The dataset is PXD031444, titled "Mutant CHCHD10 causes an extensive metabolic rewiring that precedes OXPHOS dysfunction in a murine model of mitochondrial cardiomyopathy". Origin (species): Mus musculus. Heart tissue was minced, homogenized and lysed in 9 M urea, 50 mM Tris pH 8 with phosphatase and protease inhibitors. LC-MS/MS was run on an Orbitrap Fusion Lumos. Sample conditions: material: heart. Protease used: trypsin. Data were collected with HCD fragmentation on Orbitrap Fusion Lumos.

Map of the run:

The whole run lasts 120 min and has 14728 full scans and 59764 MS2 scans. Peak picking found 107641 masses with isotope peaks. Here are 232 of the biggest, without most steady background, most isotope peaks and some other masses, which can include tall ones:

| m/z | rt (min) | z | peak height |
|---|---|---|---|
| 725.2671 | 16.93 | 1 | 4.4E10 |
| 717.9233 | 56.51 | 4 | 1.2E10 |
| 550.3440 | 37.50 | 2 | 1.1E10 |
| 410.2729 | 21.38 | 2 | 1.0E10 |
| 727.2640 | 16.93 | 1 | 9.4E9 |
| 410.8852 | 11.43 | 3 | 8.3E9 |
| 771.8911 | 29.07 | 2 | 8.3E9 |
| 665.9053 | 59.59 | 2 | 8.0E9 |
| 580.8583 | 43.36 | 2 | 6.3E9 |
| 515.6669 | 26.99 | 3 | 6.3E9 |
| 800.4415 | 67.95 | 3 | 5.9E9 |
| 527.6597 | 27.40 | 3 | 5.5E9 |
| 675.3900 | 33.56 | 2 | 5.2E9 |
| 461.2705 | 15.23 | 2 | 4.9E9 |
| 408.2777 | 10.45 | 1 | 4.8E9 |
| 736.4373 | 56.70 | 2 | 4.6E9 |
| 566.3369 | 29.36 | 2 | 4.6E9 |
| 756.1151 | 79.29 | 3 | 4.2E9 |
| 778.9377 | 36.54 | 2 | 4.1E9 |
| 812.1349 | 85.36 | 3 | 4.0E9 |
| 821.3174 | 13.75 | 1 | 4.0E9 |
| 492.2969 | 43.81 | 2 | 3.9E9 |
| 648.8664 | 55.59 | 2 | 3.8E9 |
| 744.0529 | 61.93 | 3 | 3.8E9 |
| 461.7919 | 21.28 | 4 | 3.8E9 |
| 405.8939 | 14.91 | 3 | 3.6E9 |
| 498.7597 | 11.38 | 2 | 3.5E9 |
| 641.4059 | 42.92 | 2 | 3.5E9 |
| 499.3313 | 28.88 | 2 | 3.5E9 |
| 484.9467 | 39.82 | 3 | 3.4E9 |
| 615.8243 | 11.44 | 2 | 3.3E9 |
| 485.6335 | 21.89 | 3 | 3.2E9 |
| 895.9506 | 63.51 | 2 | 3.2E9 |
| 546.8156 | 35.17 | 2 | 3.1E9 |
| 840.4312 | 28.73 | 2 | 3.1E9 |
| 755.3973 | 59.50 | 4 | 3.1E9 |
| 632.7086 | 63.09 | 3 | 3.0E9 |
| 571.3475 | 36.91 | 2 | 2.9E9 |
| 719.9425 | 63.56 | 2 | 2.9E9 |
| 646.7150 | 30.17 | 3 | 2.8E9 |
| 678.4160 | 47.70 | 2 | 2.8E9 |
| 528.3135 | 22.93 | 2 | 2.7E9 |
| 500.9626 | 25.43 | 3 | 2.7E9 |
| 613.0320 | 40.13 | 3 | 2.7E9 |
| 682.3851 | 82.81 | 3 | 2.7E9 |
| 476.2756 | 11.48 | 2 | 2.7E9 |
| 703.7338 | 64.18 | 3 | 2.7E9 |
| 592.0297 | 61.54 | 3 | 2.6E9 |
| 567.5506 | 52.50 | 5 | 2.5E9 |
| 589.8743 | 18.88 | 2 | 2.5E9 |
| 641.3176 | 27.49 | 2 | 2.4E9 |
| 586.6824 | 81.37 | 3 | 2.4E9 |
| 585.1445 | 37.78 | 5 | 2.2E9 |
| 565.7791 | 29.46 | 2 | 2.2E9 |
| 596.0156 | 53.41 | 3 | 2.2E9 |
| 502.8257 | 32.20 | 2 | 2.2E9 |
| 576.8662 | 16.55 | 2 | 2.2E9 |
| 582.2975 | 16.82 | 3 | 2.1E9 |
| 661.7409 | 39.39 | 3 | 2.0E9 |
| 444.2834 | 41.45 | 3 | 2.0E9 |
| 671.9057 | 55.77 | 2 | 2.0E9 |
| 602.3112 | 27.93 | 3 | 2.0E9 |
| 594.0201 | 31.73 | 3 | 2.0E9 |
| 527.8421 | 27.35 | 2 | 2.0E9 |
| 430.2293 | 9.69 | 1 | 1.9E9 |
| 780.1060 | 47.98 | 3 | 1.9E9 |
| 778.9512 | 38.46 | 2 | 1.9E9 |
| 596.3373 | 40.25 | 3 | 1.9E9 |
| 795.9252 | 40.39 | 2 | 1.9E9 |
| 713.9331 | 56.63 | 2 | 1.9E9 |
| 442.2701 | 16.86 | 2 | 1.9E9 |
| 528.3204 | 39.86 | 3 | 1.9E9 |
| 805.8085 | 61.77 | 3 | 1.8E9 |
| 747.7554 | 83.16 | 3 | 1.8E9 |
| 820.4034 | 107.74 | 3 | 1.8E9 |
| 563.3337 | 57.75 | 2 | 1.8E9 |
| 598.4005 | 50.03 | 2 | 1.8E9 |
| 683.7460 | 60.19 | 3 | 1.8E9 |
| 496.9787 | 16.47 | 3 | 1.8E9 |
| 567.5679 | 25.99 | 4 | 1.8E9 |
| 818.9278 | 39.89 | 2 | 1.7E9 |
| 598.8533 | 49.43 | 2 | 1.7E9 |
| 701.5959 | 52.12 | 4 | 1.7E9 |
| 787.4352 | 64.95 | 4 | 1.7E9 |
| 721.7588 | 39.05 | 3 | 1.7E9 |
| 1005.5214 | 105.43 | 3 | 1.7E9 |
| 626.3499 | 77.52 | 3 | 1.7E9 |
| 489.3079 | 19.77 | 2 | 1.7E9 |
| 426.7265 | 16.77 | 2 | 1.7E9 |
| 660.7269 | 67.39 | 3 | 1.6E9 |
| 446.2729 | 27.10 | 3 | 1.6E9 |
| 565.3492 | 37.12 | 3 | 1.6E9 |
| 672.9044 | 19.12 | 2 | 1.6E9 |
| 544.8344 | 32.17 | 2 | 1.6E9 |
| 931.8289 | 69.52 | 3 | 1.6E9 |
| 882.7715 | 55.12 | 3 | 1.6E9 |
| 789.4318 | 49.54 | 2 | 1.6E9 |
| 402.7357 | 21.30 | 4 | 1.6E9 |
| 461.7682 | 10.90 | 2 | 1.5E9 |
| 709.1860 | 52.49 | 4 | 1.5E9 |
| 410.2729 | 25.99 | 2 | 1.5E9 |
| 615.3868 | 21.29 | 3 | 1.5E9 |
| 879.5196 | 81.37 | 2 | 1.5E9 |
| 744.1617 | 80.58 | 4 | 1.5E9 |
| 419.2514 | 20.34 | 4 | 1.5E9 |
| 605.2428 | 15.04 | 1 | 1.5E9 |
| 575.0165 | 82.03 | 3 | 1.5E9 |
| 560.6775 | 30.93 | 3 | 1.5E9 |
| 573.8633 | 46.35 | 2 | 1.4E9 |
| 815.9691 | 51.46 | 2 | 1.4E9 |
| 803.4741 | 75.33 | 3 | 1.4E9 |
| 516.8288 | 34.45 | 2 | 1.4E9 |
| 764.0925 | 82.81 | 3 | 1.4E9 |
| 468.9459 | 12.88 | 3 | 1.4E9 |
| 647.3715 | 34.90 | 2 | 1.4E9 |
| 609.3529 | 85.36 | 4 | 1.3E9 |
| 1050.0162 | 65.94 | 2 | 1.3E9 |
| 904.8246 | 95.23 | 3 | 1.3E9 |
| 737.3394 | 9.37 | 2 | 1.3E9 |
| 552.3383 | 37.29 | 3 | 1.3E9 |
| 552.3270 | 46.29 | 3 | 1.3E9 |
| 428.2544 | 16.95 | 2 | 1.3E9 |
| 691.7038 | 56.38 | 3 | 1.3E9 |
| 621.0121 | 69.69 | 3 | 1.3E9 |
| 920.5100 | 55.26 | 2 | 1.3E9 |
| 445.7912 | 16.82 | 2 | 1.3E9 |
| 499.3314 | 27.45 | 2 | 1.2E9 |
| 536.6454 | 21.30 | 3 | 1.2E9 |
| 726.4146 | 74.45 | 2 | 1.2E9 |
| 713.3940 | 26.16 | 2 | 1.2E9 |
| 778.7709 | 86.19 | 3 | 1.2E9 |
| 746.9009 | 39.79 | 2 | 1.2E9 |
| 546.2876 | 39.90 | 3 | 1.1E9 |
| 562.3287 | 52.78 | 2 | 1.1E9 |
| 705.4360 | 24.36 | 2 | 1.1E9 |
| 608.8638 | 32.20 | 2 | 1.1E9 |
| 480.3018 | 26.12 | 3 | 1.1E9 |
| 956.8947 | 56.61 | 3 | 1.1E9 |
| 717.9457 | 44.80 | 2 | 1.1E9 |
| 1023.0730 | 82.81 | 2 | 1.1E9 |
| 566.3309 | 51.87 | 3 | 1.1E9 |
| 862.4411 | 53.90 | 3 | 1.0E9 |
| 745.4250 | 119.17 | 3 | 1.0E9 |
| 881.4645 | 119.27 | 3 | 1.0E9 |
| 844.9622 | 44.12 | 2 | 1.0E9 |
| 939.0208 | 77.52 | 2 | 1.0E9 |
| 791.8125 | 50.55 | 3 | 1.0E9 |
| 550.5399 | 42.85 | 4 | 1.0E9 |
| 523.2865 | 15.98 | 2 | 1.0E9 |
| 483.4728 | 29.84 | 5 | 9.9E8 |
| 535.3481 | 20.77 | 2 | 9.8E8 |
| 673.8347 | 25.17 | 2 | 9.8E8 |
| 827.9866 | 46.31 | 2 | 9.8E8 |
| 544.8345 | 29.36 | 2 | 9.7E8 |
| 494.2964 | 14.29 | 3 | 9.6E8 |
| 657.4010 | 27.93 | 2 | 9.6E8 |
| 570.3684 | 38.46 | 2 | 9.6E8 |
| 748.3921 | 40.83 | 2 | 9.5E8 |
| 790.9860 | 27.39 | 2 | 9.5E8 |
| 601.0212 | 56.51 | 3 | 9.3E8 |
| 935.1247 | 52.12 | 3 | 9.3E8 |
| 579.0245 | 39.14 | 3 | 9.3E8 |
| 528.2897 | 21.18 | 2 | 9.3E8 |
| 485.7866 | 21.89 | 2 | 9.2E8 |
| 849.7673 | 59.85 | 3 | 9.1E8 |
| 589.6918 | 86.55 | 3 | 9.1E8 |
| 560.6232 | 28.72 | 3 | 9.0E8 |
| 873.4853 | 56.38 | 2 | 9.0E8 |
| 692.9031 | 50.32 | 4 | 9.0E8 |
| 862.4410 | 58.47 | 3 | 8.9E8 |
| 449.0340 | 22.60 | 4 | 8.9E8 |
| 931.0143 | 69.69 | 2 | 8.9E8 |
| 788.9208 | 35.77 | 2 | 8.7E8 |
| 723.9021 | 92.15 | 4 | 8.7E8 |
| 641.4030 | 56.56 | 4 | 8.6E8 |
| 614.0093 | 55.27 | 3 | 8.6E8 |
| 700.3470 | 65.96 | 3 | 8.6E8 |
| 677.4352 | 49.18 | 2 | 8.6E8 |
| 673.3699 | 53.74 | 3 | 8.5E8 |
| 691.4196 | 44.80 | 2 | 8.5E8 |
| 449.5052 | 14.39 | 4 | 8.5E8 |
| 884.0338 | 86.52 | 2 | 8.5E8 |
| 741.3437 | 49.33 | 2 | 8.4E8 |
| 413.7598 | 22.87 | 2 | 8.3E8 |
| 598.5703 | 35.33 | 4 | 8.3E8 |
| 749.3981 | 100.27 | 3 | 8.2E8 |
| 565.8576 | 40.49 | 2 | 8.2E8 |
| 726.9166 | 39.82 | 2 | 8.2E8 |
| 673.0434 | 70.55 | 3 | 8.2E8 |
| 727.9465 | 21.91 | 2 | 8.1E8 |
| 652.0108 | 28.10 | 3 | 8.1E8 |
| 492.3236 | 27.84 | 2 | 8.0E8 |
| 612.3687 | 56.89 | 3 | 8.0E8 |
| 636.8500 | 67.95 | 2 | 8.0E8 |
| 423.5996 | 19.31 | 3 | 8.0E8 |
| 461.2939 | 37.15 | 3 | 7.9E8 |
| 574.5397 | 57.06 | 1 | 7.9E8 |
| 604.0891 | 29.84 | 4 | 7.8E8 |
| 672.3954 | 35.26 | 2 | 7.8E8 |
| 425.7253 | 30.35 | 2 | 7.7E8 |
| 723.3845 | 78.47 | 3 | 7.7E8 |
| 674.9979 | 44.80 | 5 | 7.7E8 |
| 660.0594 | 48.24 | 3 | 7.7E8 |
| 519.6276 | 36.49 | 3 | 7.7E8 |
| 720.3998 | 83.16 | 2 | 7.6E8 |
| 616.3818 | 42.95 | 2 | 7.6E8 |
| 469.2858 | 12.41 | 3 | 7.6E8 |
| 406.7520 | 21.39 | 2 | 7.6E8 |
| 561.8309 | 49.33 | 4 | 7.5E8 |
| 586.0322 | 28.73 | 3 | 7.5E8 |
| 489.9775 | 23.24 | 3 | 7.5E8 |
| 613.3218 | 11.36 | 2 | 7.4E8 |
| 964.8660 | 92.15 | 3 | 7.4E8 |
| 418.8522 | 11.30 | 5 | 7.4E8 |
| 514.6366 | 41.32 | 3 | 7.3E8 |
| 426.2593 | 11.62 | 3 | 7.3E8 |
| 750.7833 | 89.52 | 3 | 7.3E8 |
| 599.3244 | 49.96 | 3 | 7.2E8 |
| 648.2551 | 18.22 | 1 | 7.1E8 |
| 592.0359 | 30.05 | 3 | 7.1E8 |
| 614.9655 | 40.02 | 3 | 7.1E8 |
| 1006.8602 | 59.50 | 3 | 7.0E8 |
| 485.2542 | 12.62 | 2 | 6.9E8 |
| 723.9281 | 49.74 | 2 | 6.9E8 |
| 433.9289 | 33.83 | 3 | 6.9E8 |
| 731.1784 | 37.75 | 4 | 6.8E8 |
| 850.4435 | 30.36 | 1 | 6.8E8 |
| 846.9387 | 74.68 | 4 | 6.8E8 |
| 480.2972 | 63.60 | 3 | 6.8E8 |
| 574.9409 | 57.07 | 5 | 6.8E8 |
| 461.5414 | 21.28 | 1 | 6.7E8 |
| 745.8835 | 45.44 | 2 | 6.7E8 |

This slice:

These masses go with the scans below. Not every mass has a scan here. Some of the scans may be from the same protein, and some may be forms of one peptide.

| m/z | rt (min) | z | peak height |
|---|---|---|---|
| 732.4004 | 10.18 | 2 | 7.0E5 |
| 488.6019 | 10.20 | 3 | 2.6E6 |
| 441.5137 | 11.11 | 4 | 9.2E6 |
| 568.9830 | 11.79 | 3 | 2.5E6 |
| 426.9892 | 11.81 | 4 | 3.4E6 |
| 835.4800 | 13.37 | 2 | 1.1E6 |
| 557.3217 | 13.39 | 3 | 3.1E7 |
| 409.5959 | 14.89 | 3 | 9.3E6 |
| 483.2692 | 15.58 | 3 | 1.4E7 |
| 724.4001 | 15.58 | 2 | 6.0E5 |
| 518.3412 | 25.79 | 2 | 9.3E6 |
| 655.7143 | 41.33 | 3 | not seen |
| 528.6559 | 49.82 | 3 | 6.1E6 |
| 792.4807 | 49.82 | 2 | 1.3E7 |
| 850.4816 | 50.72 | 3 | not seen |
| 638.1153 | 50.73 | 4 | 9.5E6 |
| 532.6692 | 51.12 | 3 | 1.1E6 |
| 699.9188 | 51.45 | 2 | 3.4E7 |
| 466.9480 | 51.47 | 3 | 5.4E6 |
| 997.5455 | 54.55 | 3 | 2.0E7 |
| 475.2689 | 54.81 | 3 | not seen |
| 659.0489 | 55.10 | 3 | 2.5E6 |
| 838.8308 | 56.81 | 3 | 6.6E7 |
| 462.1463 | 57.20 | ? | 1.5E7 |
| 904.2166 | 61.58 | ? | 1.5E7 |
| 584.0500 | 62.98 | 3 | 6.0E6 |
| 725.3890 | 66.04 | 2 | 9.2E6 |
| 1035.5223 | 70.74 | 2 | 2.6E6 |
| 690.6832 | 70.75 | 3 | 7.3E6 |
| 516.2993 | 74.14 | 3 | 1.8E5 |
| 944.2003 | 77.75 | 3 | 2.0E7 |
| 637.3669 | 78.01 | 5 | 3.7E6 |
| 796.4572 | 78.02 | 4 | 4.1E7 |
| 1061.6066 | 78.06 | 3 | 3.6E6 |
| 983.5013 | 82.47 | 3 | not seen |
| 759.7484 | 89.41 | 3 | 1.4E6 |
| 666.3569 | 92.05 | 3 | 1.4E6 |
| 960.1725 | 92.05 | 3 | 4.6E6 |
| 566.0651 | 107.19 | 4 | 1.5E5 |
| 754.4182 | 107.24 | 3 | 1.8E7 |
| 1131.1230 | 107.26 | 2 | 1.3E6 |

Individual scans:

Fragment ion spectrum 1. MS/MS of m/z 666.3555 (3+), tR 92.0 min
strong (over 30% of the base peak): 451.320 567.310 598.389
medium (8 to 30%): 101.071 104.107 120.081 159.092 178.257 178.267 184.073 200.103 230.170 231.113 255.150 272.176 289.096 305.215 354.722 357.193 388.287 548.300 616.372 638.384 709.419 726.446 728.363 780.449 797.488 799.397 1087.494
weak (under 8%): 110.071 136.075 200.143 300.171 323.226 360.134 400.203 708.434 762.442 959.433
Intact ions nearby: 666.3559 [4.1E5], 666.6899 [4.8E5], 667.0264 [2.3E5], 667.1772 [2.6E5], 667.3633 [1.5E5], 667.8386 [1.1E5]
Leading candidate: WLGLEEAC[Carbamidomethyl]QLAQFK[TMTpro]
Match probability: 0.99
Source protein: Bis(5'-nucleosyl)-tetraphosphatase [asymmetrical] (Nudt2, P56380)
Fragment assignments: y1 451.32; y2 598.39; y3 726.45; y4 797.49; b2 300.17; b3 357.19; b6 728.36; b7 799.40; b8 959.43; b9 1087.49; y3-H2O 708.43; y3-NH3 709.42; a2 272.18; internal AQ 200.10; internal C[Carbamidomethyl]Q 289.10; internal AC[Carbamidomethyl]Q 360.13; imm. Q 101.07; imm. F 120.08; imm. W 159.09; tag ion 305.22

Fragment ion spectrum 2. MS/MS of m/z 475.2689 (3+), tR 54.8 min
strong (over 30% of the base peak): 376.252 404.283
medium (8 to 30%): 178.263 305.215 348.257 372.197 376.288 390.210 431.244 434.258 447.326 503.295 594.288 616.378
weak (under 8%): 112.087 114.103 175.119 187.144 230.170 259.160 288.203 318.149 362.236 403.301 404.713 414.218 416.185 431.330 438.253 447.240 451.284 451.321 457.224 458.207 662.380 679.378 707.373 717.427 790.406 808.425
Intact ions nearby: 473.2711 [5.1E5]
Leading candidate: [TMTpro]-EC[Carbamidomethyl]LTLLSQR
Match probability: 0.99
Source protein: Metaxin-1 (Mtx1, P47802)
Fragment assignments: y1 175.12; y3 390.21; y4 503.30; y5 616.38; y6 717.43; b1 434.26; b2 594.29; b3 707.37; b4 808.43; y3-H2O 372.20; b4-H2O 790.41; a3 679.38; imm. R-NH3 112.09; tag ion 305.22

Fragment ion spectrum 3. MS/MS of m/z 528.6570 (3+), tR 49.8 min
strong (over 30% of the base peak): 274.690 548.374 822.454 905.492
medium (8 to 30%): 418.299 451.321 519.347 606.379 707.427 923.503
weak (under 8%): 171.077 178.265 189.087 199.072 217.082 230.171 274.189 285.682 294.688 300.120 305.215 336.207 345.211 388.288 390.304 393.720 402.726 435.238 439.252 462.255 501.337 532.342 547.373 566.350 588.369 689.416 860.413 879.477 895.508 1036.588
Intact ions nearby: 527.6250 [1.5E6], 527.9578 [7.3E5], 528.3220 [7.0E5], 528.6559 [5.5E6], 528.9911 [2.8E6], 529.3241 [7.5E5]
Leading candidate: [TMTpro]-LTSTDTIPK[TMTpro]
Match probability: 0.99
Source protein: Protein 4.1 (Epb41, P48193)
Fragment assignments: y1 451.32; y2 548.37; y2^2 274.69; b1 418.30; b2 519.35; b3 606.38; b4 707.43; b5 822.45; b6 923.50; b7 1036.59; b2-H2O 501.34; b3-H2O 588.37; b4-H2O 689.42; b6-H2O 905.49; a1 390.30; a6 895.51; internal TS-H2O 171.08; internal TS 189.09; internal TD-H2O 199.07; internal TD 217.08; tag ion 305.22

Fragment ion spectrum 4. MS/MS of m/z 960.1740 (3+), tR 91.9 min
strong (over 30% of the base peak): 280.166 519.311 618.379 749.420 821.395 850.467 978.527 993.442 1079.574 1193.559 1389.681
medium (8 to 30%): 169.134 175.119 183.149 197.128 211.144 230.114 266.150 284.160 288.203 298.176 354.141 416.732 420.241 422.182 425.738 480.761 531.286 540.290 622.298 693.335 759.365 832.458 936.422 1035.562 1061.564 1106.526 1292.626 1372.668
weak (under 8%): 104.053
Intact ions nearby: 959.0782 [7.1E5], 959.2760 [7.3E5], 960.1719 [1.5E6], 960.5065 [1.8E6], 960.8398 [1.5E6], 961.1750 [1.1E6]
Leading candidate: [TMTpro]-DVVMTQTPLSLPVSLGDQASISC[Carbamidomethyl]R
Match probability: 0.99
Source protein: Ig kappa chain V-II region 26-10 (P01631)
Fragment assignments: y1 175.12; y3 422.18; y5 622.30; y6 693.34; y7 821.40; y8 936.42; y9 993.44; y10 1106.53; y11 1193.56; y12 1292.63; y13 1389.68; b1 420.24; b2 519.31; b3 618.38; b4 749.42; b5 850.47; b6 978.53; b7 1079.57; b5-H2O 832.46; b7-H2O 1061.56; internal PV-CO 169.13; internal PL-CO 183.15; internal PV 197.13; internal PL 211.14; internal TQ 230.11; internal PVS-H2O 266.15; internal PLS-H2O 280.17; internal PVS 284.16; internal PLS 298.18; imm. M 104.05

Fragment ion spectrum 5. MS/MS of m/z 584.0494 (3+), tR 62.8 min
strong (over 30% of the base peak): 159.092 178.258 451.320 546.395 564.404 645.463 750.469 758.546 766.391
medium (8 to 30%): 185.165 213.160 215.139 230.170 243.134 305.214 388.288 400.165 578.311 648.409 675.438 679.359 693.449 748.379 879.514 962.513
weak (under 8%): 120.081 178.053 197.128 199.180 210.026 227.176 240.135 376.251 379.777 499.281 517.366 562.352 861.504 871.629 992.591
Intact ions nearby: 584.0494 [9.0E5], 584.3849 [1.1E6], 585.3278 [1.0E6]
Leading candidate: K[TMTpro]LVILEGELK[TMTpro]
Match probability: 0.80
Alternative assignments: [TMTpro]-KLVILEGELK[TMTpro], probability 0.20
Source protein: Tropomyosin alpha-4 chain (Tpm4, Q6IRU2)
Fragment assignments for the leading candidate: y1 451.32; y2 564.40; y3 693.45; y4 750.47; y5 879.51; y6 992.59; b2 546.40; b3 645.46; b4 758.55; b4^2 379.78; b5 871.63; y3-H2O 675.44; y5-H2O 861.50; internal LV-CO 185.17; internal IL-CO 199.18; internal LV 213.16; internal LE-CO 215.14; internal IL 227.18; internal LE 243.13; tag ion 305.21

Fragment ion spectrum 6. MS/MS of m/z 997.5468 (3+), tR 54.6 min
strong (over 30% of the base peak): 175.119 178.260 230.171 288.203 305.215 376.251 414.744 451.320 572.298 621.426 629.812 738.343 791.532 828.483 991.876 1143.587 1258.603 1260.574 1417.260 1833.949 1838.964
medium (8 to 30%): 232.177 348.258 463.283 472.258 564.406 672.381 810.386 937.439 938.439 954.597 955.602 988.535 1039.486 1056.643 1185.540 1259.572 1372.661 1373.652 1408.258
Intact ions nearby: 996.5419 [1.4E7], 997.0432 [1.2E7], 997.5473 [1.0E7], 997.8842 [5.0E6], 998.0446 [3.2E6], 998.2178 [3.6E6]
Leading candidate: [TMTpro]-K[TMTpro]IQALQQQADDAEDRAQGLQR
Match probability: 0.90
Source protein: Tropomyosin alpha-4 chain (Tpm4, Q6IRU2)
Fragment assignments: y1 175.12; y6 672.38; y7 828.48; y7^2 414.74; y8^2 472.26; y10 1143.59; y10^2 572.30; y11^2 629.81; y12 1373.65; parent-NH3^3 991.88; tag ion 305.22
Further peaks fit a co-eluting peptide: [TMTpro]-ASC[Carbamidomethyl]DAQTYGIGLK[TMTpro] [z=2] - y1 451.32; b2 463.28; y2 564.41; y3 621.43; b4 738.34; y5 791.53; b6 937.44; y6 954.60

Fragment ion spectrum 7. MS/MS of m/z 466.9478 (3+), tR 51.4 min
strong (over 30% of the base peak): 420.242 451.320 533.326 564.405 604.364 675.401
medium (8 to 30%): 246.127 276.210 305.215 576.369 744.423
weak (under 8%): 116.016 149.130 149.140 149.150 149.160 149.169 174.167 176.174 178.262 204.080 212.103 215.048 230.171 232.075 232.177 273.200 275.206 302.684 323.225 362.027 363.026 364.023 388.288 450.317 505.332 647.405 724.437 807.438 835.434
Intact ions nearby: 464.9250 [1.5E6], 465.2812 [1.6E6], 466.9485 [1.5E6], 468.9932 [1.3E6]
Leading candidate: [TMTpro]-DLAAC[Carbamidomethyl]IK[TMTpro]
Match probability: 0.99
Source protein: Isocitrate dehydrogenase [NADP] cytoplasmic (Idh1, O88844)
Fragment assignments: y1 451.32; y2 564.41; y3 724.44; b1 420.24; b2 533.33; b3 604.36; b4 675.40; b5 835.43; a2 505.33; a3 576.37; a4 647.41; a5 807.44; internal AC[Carbamidomethyl]-CO 204.08; internal AC[Carbamidomethyl] 232.08; tag ion 305.22

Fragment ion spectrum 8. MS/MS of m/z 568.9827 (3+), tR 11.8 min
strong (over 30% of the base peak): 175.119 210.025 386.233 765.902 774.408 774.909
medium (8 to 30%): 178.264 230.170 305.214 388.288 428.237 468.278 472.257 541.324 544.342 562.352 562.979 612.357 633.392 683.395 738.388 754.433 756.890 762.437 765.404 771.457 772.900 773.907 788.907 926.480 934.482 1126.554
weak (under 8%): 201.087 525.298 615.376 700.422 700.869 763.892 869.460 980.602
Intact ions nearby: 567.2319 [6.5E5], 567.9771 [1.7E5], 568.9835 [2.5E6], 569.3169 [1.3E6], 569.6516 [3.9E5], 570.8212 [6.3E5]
Leading candidate: EK[TMTpro]AEGDAAALNRR
Match probability: 0.99
Source protein: Tropomyosin alpha-4 chain (Tpm4, Q6IRU2)
Fragment assignments: y1 175.12; y6 700.42; y7 771.46; y7^2 386.23; y9^2 472.26; b2 562.35; b3 633.39; b4 762.44; b6 934.48; y3-NH3 428.24; y4-NH3 541.32; y5-NH3 612.36; y6-NH3 683.40; y7-NH3 754.43; y8-NH3 869.46; y9-NH3 926.48; y11-NH3 1126.55; b2-H2O 544.34; b3-H2O 615.38; parent-H2O^3 562.98; internal AE 201.09; tag ion 305.21

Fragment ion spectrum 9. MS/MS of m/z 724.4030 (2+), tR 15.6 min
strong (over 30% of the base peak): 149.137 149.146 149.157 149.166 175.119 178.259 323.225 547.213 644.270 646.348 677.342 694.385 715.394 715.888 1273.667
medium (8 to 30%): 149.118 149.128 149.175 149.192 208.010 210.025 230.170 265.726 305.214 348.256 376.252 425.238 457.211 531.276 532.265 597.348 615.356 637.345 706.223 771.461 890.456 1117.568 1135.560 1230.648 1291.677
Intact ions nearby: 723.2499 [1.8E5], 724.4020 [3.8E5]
Against scan 8, this peptide measures about 257.13 Da lighter. Shared peaks include scan 8's y1 and y7. Shifted by that mass: that scan's b3 to 376.25 (b1 here), b6 to 677.34 (b4 here).
Leading candidate: [TMTpro]-AEGDAAALNRR
Match probability: 0.98
Source protein: Tropomyosin alpha-4 chain (Tpm4, Q6IRU2)
Fragment assignments: y1 175.12; y7 771.46; b1 376.25; b4 677.34; b7 890.46; b9 1117.57; b10 1273.67; b10^2 637.35; a1 348.26; parent-H2O^2 715.39; parent-NH3^2 715.89; tag ion 305.21

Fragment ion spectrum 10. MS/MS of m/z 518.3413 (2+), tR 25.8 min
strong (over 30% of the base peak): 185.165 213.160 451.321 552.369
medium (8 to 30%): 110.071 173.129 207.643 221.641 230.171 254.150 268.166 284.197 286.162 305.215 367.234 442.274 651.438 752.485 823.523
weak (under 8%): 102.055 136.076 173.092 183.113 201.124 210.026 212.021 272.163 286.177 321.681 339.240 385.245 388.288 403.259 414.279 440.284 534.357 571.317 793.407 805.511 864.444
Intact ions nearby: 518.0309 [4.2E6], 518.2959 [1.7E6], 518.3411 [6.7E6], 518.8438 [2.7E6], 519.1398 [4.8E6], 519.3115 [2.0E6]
Leading candidate: VLATVTK[TMTpro]
Match probability: 0.99
Source protein: Large ribosomal subunit protein eL6 (Rpl6, P47911)
Fragment assignments: y1 451.32; y2 552.37; y3 651.44; y4 752.49; y5 823.52; b2 213.16; b3 284.20; b4 385.25; y2-H2O 534.36; y5-H2O 805.51; y5-H2O^2 403.26; b4-H2O 367.23; a2 185.17; internal AT 173.09; internal TV-CO 173.13; internal TV-H2O 183.11; internal TV 201.12; internal ATV-H2O 254.15; internal LAT-H2O 268.17; internal ATV 272.16; internal LAT 286.18; tag ion 305.22

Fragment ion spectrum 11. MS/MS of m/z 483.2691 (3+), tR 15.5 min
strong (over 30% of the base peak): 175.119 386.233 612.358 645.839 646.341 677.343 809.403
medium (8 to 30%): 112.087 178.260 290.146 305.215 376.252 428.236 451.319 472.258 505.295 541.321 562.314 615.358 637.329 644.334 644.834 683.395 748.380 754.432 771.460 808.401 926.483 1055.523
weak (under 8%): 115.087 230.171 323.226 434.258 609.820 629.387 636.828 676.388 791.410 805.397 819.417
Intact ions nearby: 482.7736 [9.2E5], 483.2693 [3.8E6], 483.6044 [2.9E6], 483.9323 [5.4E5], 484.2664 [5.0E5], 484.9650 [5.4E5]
The same neutral mass as scan 9, in a different charge state and at about the same time. Recurring here: that scan's b1, b4, y1 and y7.
Leading candidate: [TMTpro]-AEGDAAALNRR
Match probability: 0.99
Source protein: Tropomyosin alpha-4 chain (Tpm4, Q6IRU2)
Fragment assignments: y1 175.12; y5 629.39; y7 771.46; y7^2 386.23; y9^2 472.26; b1 376.25; b2 505.30; b3 562.31; b4 677.34; b5 748.38; b6 819.42; y3-NH3 428.24; y4-NH3 541.32; y5-NH3 612.36; y6-NH3 683.40; y7-NH3 754.43; y9-NH3 926.48; y10-NH3 1055.52; imm. R-NH3 112.09; tag ion 305.22

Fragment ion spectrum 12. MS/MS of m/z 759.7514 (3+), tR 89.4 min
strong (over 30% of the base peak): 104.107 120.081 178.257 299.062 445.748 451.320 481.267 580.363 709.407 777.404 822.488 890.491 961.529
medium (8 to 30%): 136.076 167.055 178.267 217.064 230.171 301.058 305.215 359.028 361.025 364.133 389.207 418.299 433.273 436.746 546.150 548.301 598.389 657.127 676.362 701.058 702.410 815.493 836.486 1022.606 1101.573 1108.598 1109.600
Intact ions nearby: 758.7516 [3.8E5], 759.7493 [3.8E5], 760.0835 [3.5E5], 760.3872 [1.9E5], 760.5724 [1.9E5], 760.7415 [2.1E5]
Leading candidate: [TMTpro]-QGADTLAFM[Oxidation]SLLEEK[TMTpro]
Match probability: 0.99
Source protein: Metaxin-1 (Mtx1, P47802)
Fragment assignments: y1 451.32; y2 580.36; y3 709.41; y4 822.49; y6 1022.61; b1 433.27; b4 676.36; b5 777.40; b6 890.49; b7 961.53; b8 1108.60; imm. F 120.08; tag ion 305.22; b8+i 1109.60

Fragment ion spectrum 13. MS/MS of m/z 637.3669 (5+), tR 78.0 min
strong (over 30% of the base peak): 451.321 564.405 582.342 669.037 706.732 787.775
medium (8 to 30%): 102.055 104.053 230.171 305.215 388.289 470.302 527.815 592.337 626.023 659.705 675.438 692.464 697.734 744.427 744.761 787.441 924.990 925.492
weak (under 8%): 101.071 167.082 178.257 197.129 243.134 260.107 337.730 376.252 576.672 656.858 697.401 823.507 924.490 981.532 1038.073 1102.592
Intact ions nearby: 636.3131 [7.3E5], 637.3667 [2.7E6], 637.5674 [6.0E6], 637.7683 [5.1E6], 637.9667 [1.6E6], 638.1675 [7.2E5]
Leading candidate: [TMTpro]-AMK[TMTpro]DEEK[TMTpro]MEILEMQLK[TMTpro]
Match probability: 0.99
Source protein: Tropomyosin alpha-4 chain (Tpm4, Q6IRU2)
Fragment assignments: y1 451.32; y2 564.41; y3 692.46; y4 823.51; b1 376.25; b3^2 470.30; b4^2 527.82; b5^2 592.34; b6^2 656.86; b7^3 582.34; b8^3 626.02; b9^3 669.04; b10^3 706.73; b11^3 744.43; b12^3 787.44; y3-NH3 675.44; internal EI 243.13; internal MQ 260.11; imm. Q 101.07; imm. E 102.06; imm. M 104.05; tag ion 305.22; b11^3+i 744.76; b12^3+i 787.78

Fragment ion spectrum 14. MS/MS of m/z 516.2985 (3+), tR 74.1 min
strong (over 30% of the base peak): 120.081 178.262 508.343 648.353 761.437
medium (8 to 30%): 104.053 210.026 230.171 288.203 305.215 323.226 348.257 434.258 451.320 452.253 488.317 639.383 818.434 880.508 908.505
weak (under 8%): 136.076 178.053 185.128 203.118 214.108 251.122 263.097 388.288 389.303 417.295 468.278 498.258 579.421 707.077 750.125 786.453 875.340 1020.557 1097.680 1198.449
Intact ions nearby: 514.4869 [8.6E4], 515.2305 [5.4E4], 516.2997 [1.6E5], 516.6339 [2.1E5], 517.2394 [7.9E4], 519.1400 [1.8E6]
Leading candidate: [TMTpro]-EVDLFMGK[TMTpro]
Match probability: 0.99
Source protein: Thromboxane-A synthase (Tbxas1, P36423)
Fragment assignments: y1 451.32; y2 508.34; y3 639.38; y4 786.45; b1 434.26; b3 648.35; b4 761.44; b5 908.51; a5 880.51; imm. M 104.05; imm. F 120.08; tag ion 305.22

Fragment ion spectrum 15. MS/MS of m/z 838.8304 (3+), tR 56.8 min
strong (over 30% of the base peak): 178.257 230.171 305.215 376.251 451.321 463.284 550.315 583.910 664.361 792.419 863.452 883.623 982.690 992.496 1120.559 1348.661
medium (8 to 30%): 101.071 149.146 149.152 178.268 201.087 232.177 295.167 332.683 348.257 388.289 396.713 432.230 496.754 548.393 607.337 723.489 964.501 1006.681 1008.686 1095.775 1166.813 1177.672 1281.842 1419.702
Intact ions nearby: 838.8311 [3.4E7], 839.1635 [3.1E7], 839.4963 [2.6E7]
Leading candidate: [TMTpro]-ASSGGQAEQLDALVK[TMTpro]K[TMTpro]
Match probability: 0.99
Source protein: Glutaredoxin-related protein 5, mitochondrial (Glrx5, Q80Y14)
Fragment assignments: y1 451.32; y2 883.62; y3 982.69; y4 1095.78; y4^2 548.39; y5 1166.81; y5^2 583.91; y6 1281.84; b1 376.25; b2 463.28; b3 550.32; b4 607.34; b5 664.36; b6 792.42; b7 863.45; b8 992.50; b9 1120.56; b11 1348.66; b12 1419.70; a1 348.26; a8 964.50; internal AE 201.09; imm. Q 101.07; tag ion 305.22

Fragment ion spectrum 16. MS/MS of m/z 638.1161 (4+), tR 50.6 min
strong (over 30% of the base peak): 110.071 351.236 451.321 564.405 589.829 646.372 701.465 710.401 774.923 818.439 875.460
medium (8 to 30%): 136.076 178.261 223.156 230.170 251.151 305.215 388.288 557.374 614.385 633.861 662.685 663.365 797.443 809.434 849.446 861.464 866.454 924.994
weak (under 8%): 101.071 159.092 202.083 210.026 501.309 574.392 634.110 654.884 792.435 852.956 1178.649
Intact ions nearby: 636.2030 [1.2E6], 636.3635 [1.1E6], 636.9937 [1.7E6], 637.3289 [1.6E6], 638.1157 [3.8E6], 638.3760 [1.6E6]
Leading candidate: [TMTpro]-LRPQTYDLQESNVHLK[TMTpro]
Match probability: 0.99
Source protein: Septin-8 (Septin8, Q8CHH9)
Fragment assignments: y1 451.32; y2 564.41; y3 701.47; y3^2 351.24; y6^2 501.31; b7 1178.65; b7^2 589.83; b8^2 646.37; b9^2 710.40; b10^2 774.92; b11^2 818.44; b12^2 875.46; b13^2 924.99; b14^3 662.69; b2-NH3 557.37; b11-H2O^2 809.43; b12-H2O^2 866.45; parent-NH3^4 633.86; internal SN 202.08; internal HL-CO 223.16; internal HL 251.15; imm. Q 101.07; imm. H 110.07; imm. Y 136.08; tag ion 305.22; parent-NH3^4+i 634.11

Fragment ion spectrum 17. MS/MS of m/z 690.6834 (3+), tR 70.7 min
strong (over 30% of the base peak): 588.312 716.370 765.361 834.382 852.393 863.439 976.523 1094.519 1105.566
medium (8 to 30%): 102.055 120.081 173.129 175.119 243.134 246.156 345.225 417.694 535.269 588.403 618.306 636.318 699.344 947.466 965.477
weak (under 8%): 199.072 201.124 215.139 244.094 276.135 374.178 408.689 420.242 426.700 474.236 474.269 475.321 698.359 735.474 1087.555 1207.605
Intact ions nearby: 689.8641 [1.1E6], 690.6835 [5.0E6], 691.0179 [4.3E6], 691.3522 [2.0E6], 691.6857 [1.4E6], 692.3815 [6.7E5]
Leading candidate: [TMTpro]-DDTESLEIFQNEVAR
Match probability: 0.99
Source protein: Endoplasmic reticulum resident protein 44 (Erp44, Q9D1Q6)
Fragment assignments: y1 175.12; y2 246.16; y3 345.23; y4 474.27; y5 588.31; y6 716.37; y7 863.44; y8 976.52; y9 1105.57; b1 420.24; b2 535.27; b3 636.32; b4 765.36; b5 852.39; b6 965.48; b7 1094.52; b8 1207.61; y6-H2O 698.36; y6-NH3 699.34; y9-H2O 1087.56; b3-H2O 618.31; b5-H2O 834.38; b6-H2O 947.47; internal SL-CO 173.13; internal SL 201.12; internal LE-CO 215.14; internal LE 243.13; internal NE 244.09; internal FQ 276.14; imm. E 102.06; imm. F 120.08

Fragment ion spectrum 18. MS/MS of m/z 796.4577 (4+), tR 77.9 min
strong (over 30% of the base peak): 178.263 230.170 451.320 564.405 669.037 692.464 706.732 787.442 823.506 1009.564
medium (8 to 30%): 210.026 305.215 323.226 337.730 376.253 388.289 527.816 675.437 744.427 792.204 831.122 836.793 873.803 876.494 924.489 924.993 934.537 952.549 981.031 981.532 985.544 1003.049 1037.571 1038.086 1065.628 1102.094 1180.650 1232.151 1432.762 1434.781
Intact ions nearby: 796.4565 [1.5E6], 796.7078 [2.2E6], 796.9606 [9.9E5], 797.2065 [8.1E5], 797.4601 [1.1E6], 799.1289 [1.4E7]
Same neutral mass as scan 13, in a different charge state and at about the same time. Recurring here: that scan's b9^3, b10^3, b11^3, b12^3, y1, y2, y3 and y4.
Leading candidate: [TMTpro]-AMK[TMTpro]DEEK[TMTpro]MEILEMQLK[TMTpro]
Match probability: 0.99
Source protein: Tropomyosin alpha-4 chain (Tpm4, Q6IRU2)
Fragment assignments: y1 451.32; y2 564.41; y3 692.46; y4 823.51; y5 952.55; y6 1065.63; b1 376.25; b4^2 527.82; b9^2 1003.05; b9^3 669.04; b10^3 706.73; b11^3 744.43; b12^2 1180.65; b12^3 787.44; b13^3 831.12; b14^3 873.80; y3-NH3 675.44; y5-H2O 934.54; parent-NH3^4 792.20; tag ion 305.22

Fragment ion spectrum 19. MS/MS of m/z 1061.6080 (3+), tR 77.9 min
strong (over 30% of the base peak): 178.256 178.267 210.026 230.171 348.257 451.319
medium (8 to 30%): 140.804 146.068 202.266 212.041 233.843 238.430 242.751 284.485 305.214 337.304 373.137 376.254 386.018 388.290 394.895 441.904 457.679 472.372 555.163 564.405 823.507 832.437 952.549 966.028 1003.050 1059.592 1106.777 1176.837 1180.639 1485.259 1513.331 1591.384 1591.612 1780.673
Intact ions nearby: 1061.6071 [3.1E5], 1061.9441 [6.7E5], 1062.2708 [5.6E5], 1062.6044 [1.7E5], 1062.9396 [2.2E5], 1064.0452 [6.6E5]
The same neutral mass as scan 18, at another charge and at about the same time. The peaks in common include scan 18's b1, b9^2, b12^2, y1, y2, y4 and y5.
Leading candidate: [TMTpro]-AMK[TMTpro]DEEK[TMTpro]MEILEMQLK[TMTpro]
Match probability: 0.90
Source protein: Tropomyosin alpha-4 chain (Tpm4, Q6IRU2)
Fragment assignments: y1 451.32; y2 564.41; y4 823.51; y5 952.55; b1 376.25; b9^2 1003.05; b10^2 1059.59; b12^2 1180.64; a1 348.26; tag ion 305.21

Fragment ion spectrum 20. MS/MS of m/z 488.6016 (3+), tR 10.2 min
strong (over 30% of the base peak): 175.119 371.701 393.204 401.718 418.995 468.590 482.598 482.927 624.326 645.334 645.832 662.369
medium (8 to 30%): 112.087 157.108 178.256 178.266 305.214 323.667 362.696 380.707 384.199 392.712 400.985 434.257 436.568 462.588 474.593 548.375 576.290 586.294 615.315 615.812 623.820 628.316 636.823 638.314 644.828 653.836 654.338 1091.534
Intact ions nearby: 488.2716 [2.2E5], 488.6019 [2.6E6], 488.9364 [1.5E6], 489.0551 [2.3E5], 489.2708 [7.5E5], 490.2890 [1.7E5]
Leading candidate: [TMTpro]-ELDGERERR
Match probability: 0.90
Source protein: Tropomyosin alpha-4 chain (Tpm4, Q6IRU2)
Fragment assignments: y1 175.12; y6^2 401.72; b1 434.26; b3 662.37; y1-H2O 157.11; y6-H2O^2 392.71; y6-NH3^2 393.20; parent-H2O^3 482.60; parent-NH3^3 482.93; imm. R-NH3 112.09; tag ion 305.21

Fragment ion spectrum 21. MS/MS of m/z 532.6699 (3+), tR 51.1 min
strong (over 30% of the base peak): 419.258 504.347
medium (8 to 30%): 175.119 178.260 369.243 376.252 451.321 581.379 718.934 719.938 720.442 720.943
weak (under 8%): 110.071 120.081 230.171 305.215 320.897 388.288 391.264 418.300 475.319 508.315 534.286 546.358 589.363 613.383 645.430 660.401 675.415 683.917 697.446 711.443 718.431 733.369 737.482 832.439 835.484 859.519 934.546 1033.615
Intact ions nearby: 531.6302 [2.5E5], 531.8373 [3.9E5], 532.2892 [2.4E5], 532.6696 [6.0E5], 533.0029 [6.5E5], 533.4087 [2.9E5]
Leading candidate: [TMTpro]-LQVVDRPLPVR
Match probability: 0.99
Source protein: Fatty acid synthase (Fasn, P19096)
Fragment assignments: y1 175.12; y5 581.38; y6 737.48; y6^2 369.24; b1 418.30; b2 546.36; b3 645.43; b5 859.52; b6^2 508.32; b8^2 613.38; b10^2 711.44; y7-NH3 835.48; y8-NH3 934.55; y9-NH3 1033.62; tag ion 305.22

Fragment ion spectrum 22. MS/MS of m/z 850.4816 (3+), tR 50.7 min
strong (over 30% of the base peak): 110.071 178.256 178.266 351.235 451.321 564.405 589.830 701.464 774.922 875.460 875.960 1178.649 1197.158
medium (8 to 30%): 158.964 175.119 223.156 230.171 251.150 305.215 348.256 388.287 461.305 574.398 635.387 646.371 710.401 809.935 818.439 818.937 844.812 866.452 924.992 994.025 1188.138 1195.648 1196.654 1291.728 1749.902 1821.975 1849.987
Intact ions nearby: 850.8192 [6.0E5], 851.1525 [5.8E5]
Same neutral mass as scan 16, in a different charge state and at about the same time. The peaks in common include that scan's b10^2, b11^2, b12^2, b13^2, y1, y2, y3 and y3^2.
Leading candidate: [TMTpro]-LRPQTYDLQESNVHLK[TMTpro]
Match probability: 0.99
Source protein: Septin-8 (Septin8, Q8CHH9)
Fragment assignments: y1 451.32; y2 564.41; y3 701.46; y3^2 351.24; b2 574.40; b7 1178.65; b7^2 589.83; b8 1291.73; b8^2 646.37; b9^2 710.40; b10^2 774.92; b11^2 818.44; b12 1749.90; b12^2 875.46; b13^2 924.99; b12-H2O^2 866.45; parent-NH3^3 844.81; internal HL-CO 223.16; internal HL 251.15; imm. H 110.07; tag ion 305.22; b11^2+i 818.94; b12^2+i 875.96

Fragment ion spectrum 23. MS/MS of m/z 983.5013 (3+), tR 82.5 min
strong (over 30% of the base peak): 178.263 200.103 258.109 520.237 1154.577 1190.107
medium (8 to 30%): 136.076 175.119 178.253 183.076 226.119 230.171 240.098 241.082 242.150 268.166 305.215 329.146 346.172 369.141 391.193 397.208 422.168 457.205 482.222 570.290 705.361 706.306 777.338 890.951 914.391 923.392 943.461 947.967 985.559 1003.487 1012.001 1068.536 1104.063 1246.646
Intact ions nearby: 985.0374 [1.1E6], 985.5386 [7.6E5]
Leading candidate: AQEQLATALQNLEEAEK[TMTpro]AADESER
Match probability: 0.99
Source protein: Tropomyosin alpha-4 chain (Tpm4, Q6IRU2)
Fragment assignments: y1 175.12; y3 391.19; y4 520.24; y6 706.31; y7 777.34; y10^2 705.36; y13^2 890.95; y14^2 947.97; y15^2 1012.00; y16^2 1068.54; y17^2 1104.06; y18^2 1154.58; y19^2 1190.11; y20^2 1246.65; b2 200.10; b3 329.15; b4 457.21; b5 570.29; y15-NH3^2 1003.49; b2-NH3 183.08; internal QE-H2O 240.10; internal QL 242.15; internal QE 258.11; tag ion 305.22

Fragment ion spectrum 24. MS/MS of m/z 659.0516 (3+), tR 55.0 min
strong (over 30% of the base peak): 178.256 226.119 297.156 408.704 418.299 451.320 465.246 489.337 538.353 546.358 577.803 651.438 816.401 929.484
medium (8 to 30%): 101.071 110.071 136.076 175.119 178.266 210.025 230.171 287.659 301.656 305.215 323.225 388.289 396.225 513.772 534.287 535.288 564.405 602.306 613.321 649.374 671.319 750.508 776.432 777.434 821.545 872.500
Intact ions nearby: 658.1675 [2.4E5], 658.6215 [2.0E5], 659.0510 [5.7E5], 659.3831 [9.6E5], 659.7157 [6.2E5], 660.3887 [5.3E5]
Leading candidate: [TMTpro]-C[Carbamidomethyl]HVDLPQAVISK[TMTpro]
Match probability: 0.99
Source protein: dCTP pyrophosphatase 1 (Dctpp1, Q9QY93)
Fragment assignments: y1 451.32; y2 538.35; y3 651.44; y4 750.51; y5 821.55; b1 465.25; b2 602.31; b2^2 301.66; b4 816.40; b4^2 408.70; b5 929.48; b6^2 513.77; b7^2 577.80; b8^2 613.32; internal PQ 226.12; internal PQA 297.16; internal PQAV 396.23; imm. Q 101.07; imm. H 110.07; tag ion 305.22

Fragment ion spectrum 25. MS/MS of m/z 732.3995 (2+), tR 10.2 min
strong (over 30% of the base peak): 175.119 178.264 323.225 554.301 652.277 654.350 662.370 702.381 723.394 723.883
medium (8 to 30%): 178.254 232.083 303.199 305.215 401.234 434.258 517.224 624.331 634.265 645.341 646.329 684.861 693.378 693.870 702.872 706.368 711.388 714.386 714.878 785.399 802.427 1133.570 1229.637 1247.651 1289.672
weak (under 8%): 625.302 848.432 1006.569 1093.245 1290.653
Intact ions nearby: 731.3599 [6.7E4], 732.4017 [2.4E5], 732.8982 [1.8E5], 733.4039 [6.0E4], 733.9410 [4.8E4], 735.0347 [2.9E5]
The same neutral mass as scan 20, in a different charge state and at about the same time. Recurring here: scan 20's b1, b3 and y1.
Leading candidate: [TMTpro]-ELDGERERR
Match probability: 0.95
Source protein: Tropomyosin alpha-4 chain (Tpm4, Q6IRU2)
Fragment assignments: y1 175.12; y6 802.43; b1 434.26; b3 662.37; b5 848.43; b7 1133.57; b8 1289.67; b8^2 645.34; y6-NH3 785.40; parent-H2O^2 723.39; parent-NH3^2 723.88; tag ion 305.22

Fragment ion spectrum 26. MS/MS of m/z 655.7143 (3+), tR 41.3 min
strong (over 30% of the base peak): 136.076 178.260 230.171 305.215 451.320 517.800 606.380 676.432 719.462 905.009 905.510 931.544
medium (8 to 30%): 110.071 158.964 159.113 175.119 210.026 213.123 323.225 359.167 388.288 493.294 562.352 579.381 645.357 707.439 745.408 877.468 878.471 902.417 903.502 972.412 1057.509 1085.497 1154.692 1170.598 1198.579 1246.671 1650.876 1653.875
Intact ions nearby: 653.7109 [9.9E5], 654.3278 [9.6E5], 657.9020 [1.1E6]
Leading candidate: [TMTpro]-TSLIPDSRDPQK[TMTpro]
Match probability: 0.99
Source protein: Arf-GAP domain and FG repeat-containing protein 2 (Agfg2, Q80WC7)
Fragment assignments: y1 451.32; y2 579.38; y3 676.43; y6^2 517.80; y8 1246.67; b2 493.29; b3 606.38; b4 719.46; b6 931.54; b9^2 645.36; y2-NH3 562.35; internal DSR 359.17; tag ion 305.22

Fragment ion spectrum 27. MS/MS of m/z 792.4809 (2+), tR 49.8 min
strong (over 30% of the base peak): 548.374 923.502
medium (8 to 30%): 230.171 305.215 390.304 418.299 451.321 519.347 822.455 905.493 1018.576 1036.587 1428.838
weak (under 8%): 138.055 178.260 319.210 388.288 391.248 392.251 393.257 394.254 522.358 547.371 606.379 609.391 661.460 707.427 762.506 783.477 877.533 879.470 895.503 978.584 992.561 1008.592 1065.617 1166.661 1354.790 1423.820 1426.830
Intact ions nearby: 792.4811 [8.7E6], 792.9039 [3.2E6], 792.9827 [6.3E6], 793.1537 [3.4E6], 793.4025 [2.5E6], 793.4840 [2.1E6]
Same neutral mass as scan 3, at another charge and at about the same time. The peaks in common include scan 3's b2, b3, b4, b5, b6, b7, y1 and y2.
Leading candidate: [TMTpro]-LTSTDTIPK[TMTpro]
Match probability: 0.99
Source protein: Protein 4.1 (Epb41, P48193)
Fragment assignments: y1 451.32; y2 548.37; y3 661.46; y4 762.51; y5 877.53; y6 978.58; y7 1065.62; y8 1166.66; b1 418.30; b2 519.35; b3 606.38; b4 707.43; b5 822.46; b6 923.50; b7 1036.59; b6-H2O 905.49; b7-H2O 1018.58; a1 390.30; a6 895.50; a7 1008.59; parent-H2O^2 783.48; tag ion 305.22

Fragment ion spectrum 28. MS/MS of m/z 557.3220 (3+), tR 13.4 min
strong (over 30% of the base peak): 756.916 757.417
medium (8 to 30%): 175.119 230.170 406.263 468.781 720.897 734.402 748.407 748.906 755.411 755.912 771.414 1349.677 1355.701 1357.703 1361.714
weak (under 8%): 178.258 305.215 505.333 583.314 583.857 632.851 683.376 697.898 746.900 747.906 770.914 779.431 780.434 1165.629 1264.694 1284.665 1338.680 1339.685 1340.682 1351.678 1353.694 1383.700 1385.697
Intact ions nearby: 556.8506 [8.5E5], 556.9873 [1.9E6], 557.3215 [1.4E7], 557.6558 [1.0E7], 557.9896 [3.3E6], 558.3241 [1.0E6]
Leading candidate: [TMTpro]-TVGGDK[TMTpro]NGGTR
Match probability: 0.99
Source protein: Large ribosomal subunit protein eL6 (Rpl6, P47911)
Fragment assignments: y1 175.12; y6^2 468.78; y9 1165.63; y9^2 583.31; y10 1264.69; y10^2 632.85; b1 406.26; b2 505.33; b5 734.40; b6^2 583.86; b9^2 697.90; tag ion 305.22

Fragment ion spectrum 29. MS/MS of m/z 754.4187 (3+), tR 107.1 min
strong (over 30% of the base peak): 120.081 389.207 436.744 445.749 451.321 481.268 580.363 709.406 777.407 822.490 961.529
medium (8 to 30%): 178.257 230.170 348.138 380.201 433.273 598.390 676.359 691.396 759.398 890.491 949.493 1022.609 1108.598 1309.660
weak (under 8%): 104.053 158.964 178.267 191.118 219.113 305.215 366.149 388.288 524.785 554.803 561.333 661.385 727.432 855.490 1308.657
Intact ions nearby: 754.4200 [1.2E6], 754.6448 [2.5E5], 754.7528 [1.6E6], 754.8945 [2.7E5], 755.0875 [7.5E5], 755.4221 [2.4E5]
Against scan 12, this peptide measures about 16.00 Da lighter. Recurring here: scan 12's b6, b7, b8, y1, y2, y3, y4 and y6.
Leading candidate: [TMTpro]-QGADTLAFMSLLEEK[TMTpro]
Match probability: 0.99
Source protein: Metaxin-1 (Mtx1, P47802)
Fragment assignments: y1 451.32; y2 580.36; y3 709.41; y4 822.49; y6 1022.61; b1 433.27; b3 561.33; b4 676.36; b5 777.41; b6 890.49; b7 961.53; b8 1108.60; y3-H2O 691.40; b5-H2O 759.40; b10-H2O 1308.66; internal AF-CO 191.12; internal AF 219.11; internal FMS-H2O 348.14; internal FMS 366.15; imm. M 104.05; imm. F 120.08; tag ion 305.22; b10-H2O+i 1309.66
Further peaks fit a co-eluting peptide: [TMTpro]-IEGGSSNVFSMFEQTQIQEFK[TMTpro] [z=4] - y2 598.39; b4 661.39; y3 727.43; y4 855.49; b7 949.49

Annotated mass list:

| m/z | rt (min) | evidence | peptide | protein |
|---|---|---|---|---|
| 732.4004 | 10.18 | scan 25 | [TMTpro]-ELDGERERR | Tpm4 |
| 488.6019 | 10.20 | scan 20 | [TMTpro]-ELDGERERR | Tpm4 |
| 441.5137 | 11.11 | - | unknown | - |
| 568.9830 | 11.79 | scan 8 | EK[TMTpro]AEGDAAALNRR | Tpm4 |
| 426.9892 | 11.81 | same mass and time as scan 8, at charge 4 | EK[TMTpro]AEGDAAALNRR | Tpm4 |
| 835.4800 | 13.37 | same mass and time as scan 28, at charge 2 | [TMTpro]-TVGGDK[TMTpro]NGGTR | Rpl6 |
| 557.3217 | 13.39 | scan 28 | [TMTpro]-TVGGDK[TMTpro]NGGTR | Rpl6 |
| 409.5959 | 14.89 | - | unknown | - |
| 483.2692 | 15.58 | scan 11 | [TMTpro]-AEGDAAALNRR | Tpm4 |
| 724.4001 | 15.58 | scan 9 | [TMTpro]-AEGDAAALNRR | Tpm4 |
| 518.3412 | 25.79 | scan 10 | VLATVTK[TMTpro] | Rpl6 |
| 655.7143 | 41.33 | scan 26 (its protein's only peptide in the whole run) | [TMTpro]-TSLIPDSRDPQK[TMTpro] | Agfg2 (rests on one peptide) |
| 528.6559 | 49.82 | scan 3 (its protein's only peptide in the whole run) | [TMTpro]-LTSTDTIPK[TMTpro] | Epb41 (rests on one peptide) |
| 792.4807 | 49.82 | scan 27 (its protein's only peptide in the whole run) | [TMTpro]-LTSTDTIPK[TMTpro] | Epb41 (rests on one peptide) |
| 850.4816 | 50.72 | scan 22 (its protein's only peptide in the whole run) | [TMTpro]-LRPQTYDLQESNVHLK[TMTpro] | Septin8 (rests on one peptide) |
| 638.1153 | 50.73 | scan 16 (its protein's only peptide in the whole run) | [TMTpro]-LRPQTYDLQESNVHLK[TMTpro] | Septin8 (rests on one peptide) |
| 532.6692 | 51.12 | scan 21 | [TMTpro]-LQVVDRPLPVR | Fasn |
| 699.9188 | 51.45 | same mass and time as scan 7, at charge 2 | [TMTpro]-DLAAC[Carbamidomethyl]IK[TMTpro] | Idh1 |
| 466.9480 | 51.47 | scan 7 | [TMTpro]-DLAAC[Carbamidomethyl]IK[TMTpro] | Idh1 |
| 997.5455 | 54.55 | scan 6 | [TMTpro]-K[TMTpro]IQALQQQADDAEDRAQGLQR | Tpm4 |
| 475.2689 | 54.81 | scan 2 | [TMTpro]-EC[Carbamidomethyl]LTLLSQR | Mtx1 |
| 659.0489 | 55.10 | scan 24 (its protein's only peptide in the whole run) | [TMTpro]-C[Carbamidomethyl]HVDLPQAVISK[TMTpro] | Dctpp1 (rests on one peptide) |
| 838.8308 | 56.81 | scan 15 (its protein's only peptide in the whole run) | [TMTpro]-ASSGGQAEQLDALVK[TMTpro]K[TMTpro] | Glrx5 (rests on one peptide) |
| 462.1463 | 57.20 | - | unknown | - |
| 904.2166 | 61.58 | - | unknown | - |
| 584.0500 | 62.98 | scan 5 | K[TMTpro]LVILEGELK[TMTpro] (site uncertain) | Tpm4 |
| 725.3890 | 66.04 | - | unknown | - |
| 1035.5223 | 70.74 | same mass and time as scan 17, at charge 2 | [TMTpro]-DDTESLEIFQNEVAR | Erp44 |
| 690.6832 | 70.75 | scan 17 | [TMTpro]-DDTESLEIFQNEVAR | Erp44 |
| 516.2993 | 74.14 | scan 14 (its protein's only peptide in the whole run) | [TMTpro]-EVDLFMGK[TMTpro] | Tbxas1 (rests on one peptide) |
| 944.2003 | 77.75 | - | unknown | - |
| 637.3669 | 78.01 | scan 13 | [TMTpro]-AMK[TMTpro]DEEK[TMTpro]MEILEMQLK[TMTpro] | Tpm4 |
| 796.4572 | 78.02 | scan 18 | [TMTpro]-AMK[TMTpro]DEEK[TMTpro]MEILEMQLK[TMTpro] | Tpm4 |
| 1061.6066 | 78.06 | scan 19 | [TMTpro]-AMK[TMTpro]DEEK[TMTpro]MEILEMQLK[TMTpro] | Tpm4 |
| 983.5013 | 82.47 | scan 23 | AQEQLATALQNLEEAEK[TMTpro]AADESER | Tpm4 |
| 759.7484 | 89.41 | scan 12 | [TMTpro]-QGADTLAFM[Oxidation]SLLEEK[TMTpro] | Mtx1 |
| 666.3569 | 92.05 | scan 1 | WLGLEEAC[Carbamidomethyl]QLAQFK[TMTpro] | Nudt2 |
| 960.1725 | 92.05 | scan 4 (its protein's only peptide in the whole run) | [TMTpro]-DVVMTQTPLSLPVSLGDQASISC[Carbamidomethyl]R | Ig kappa chain V-II region 26-10 (P01631) (rests on one peptide) |
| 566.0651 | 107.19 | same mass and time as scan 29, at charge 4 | [TMTpro]-QGADTLAFMSLLEEK[TMTpro] | Mtx1 |
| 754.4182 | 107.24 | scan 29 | [TMTpro]-QGADTLAFMSLLEEK[TMTpro] | Mtx1 |
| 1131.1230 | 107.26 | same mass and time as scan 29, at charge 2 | [TMTpro]-QGADTLAFMSLLEEK[TMTpro] | Mtx1 |

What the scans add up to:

- Scans 2, 12 and 29: 2 peptides of Metaxin-1 (Mtx1, P47802). These scans cover residues 89-103 and 176-184 of its 317 residues.
- Scans 5, 6, 8, 9, 11, 13, 18, 19, 20, 23 and 25: 7 peptides of Tropomyosin alpha-4 chain (Tpm4, Q6IRU2). These scans cover residues 13-55, 66-89, 98-113 and 132-141 of its 248 residues.
- Scans 10 and 28: 2 peptides of Large ribosomal subunit protein eL6 (Rpl6, P47911). These scans cover residues 96-113 of its 296 residues.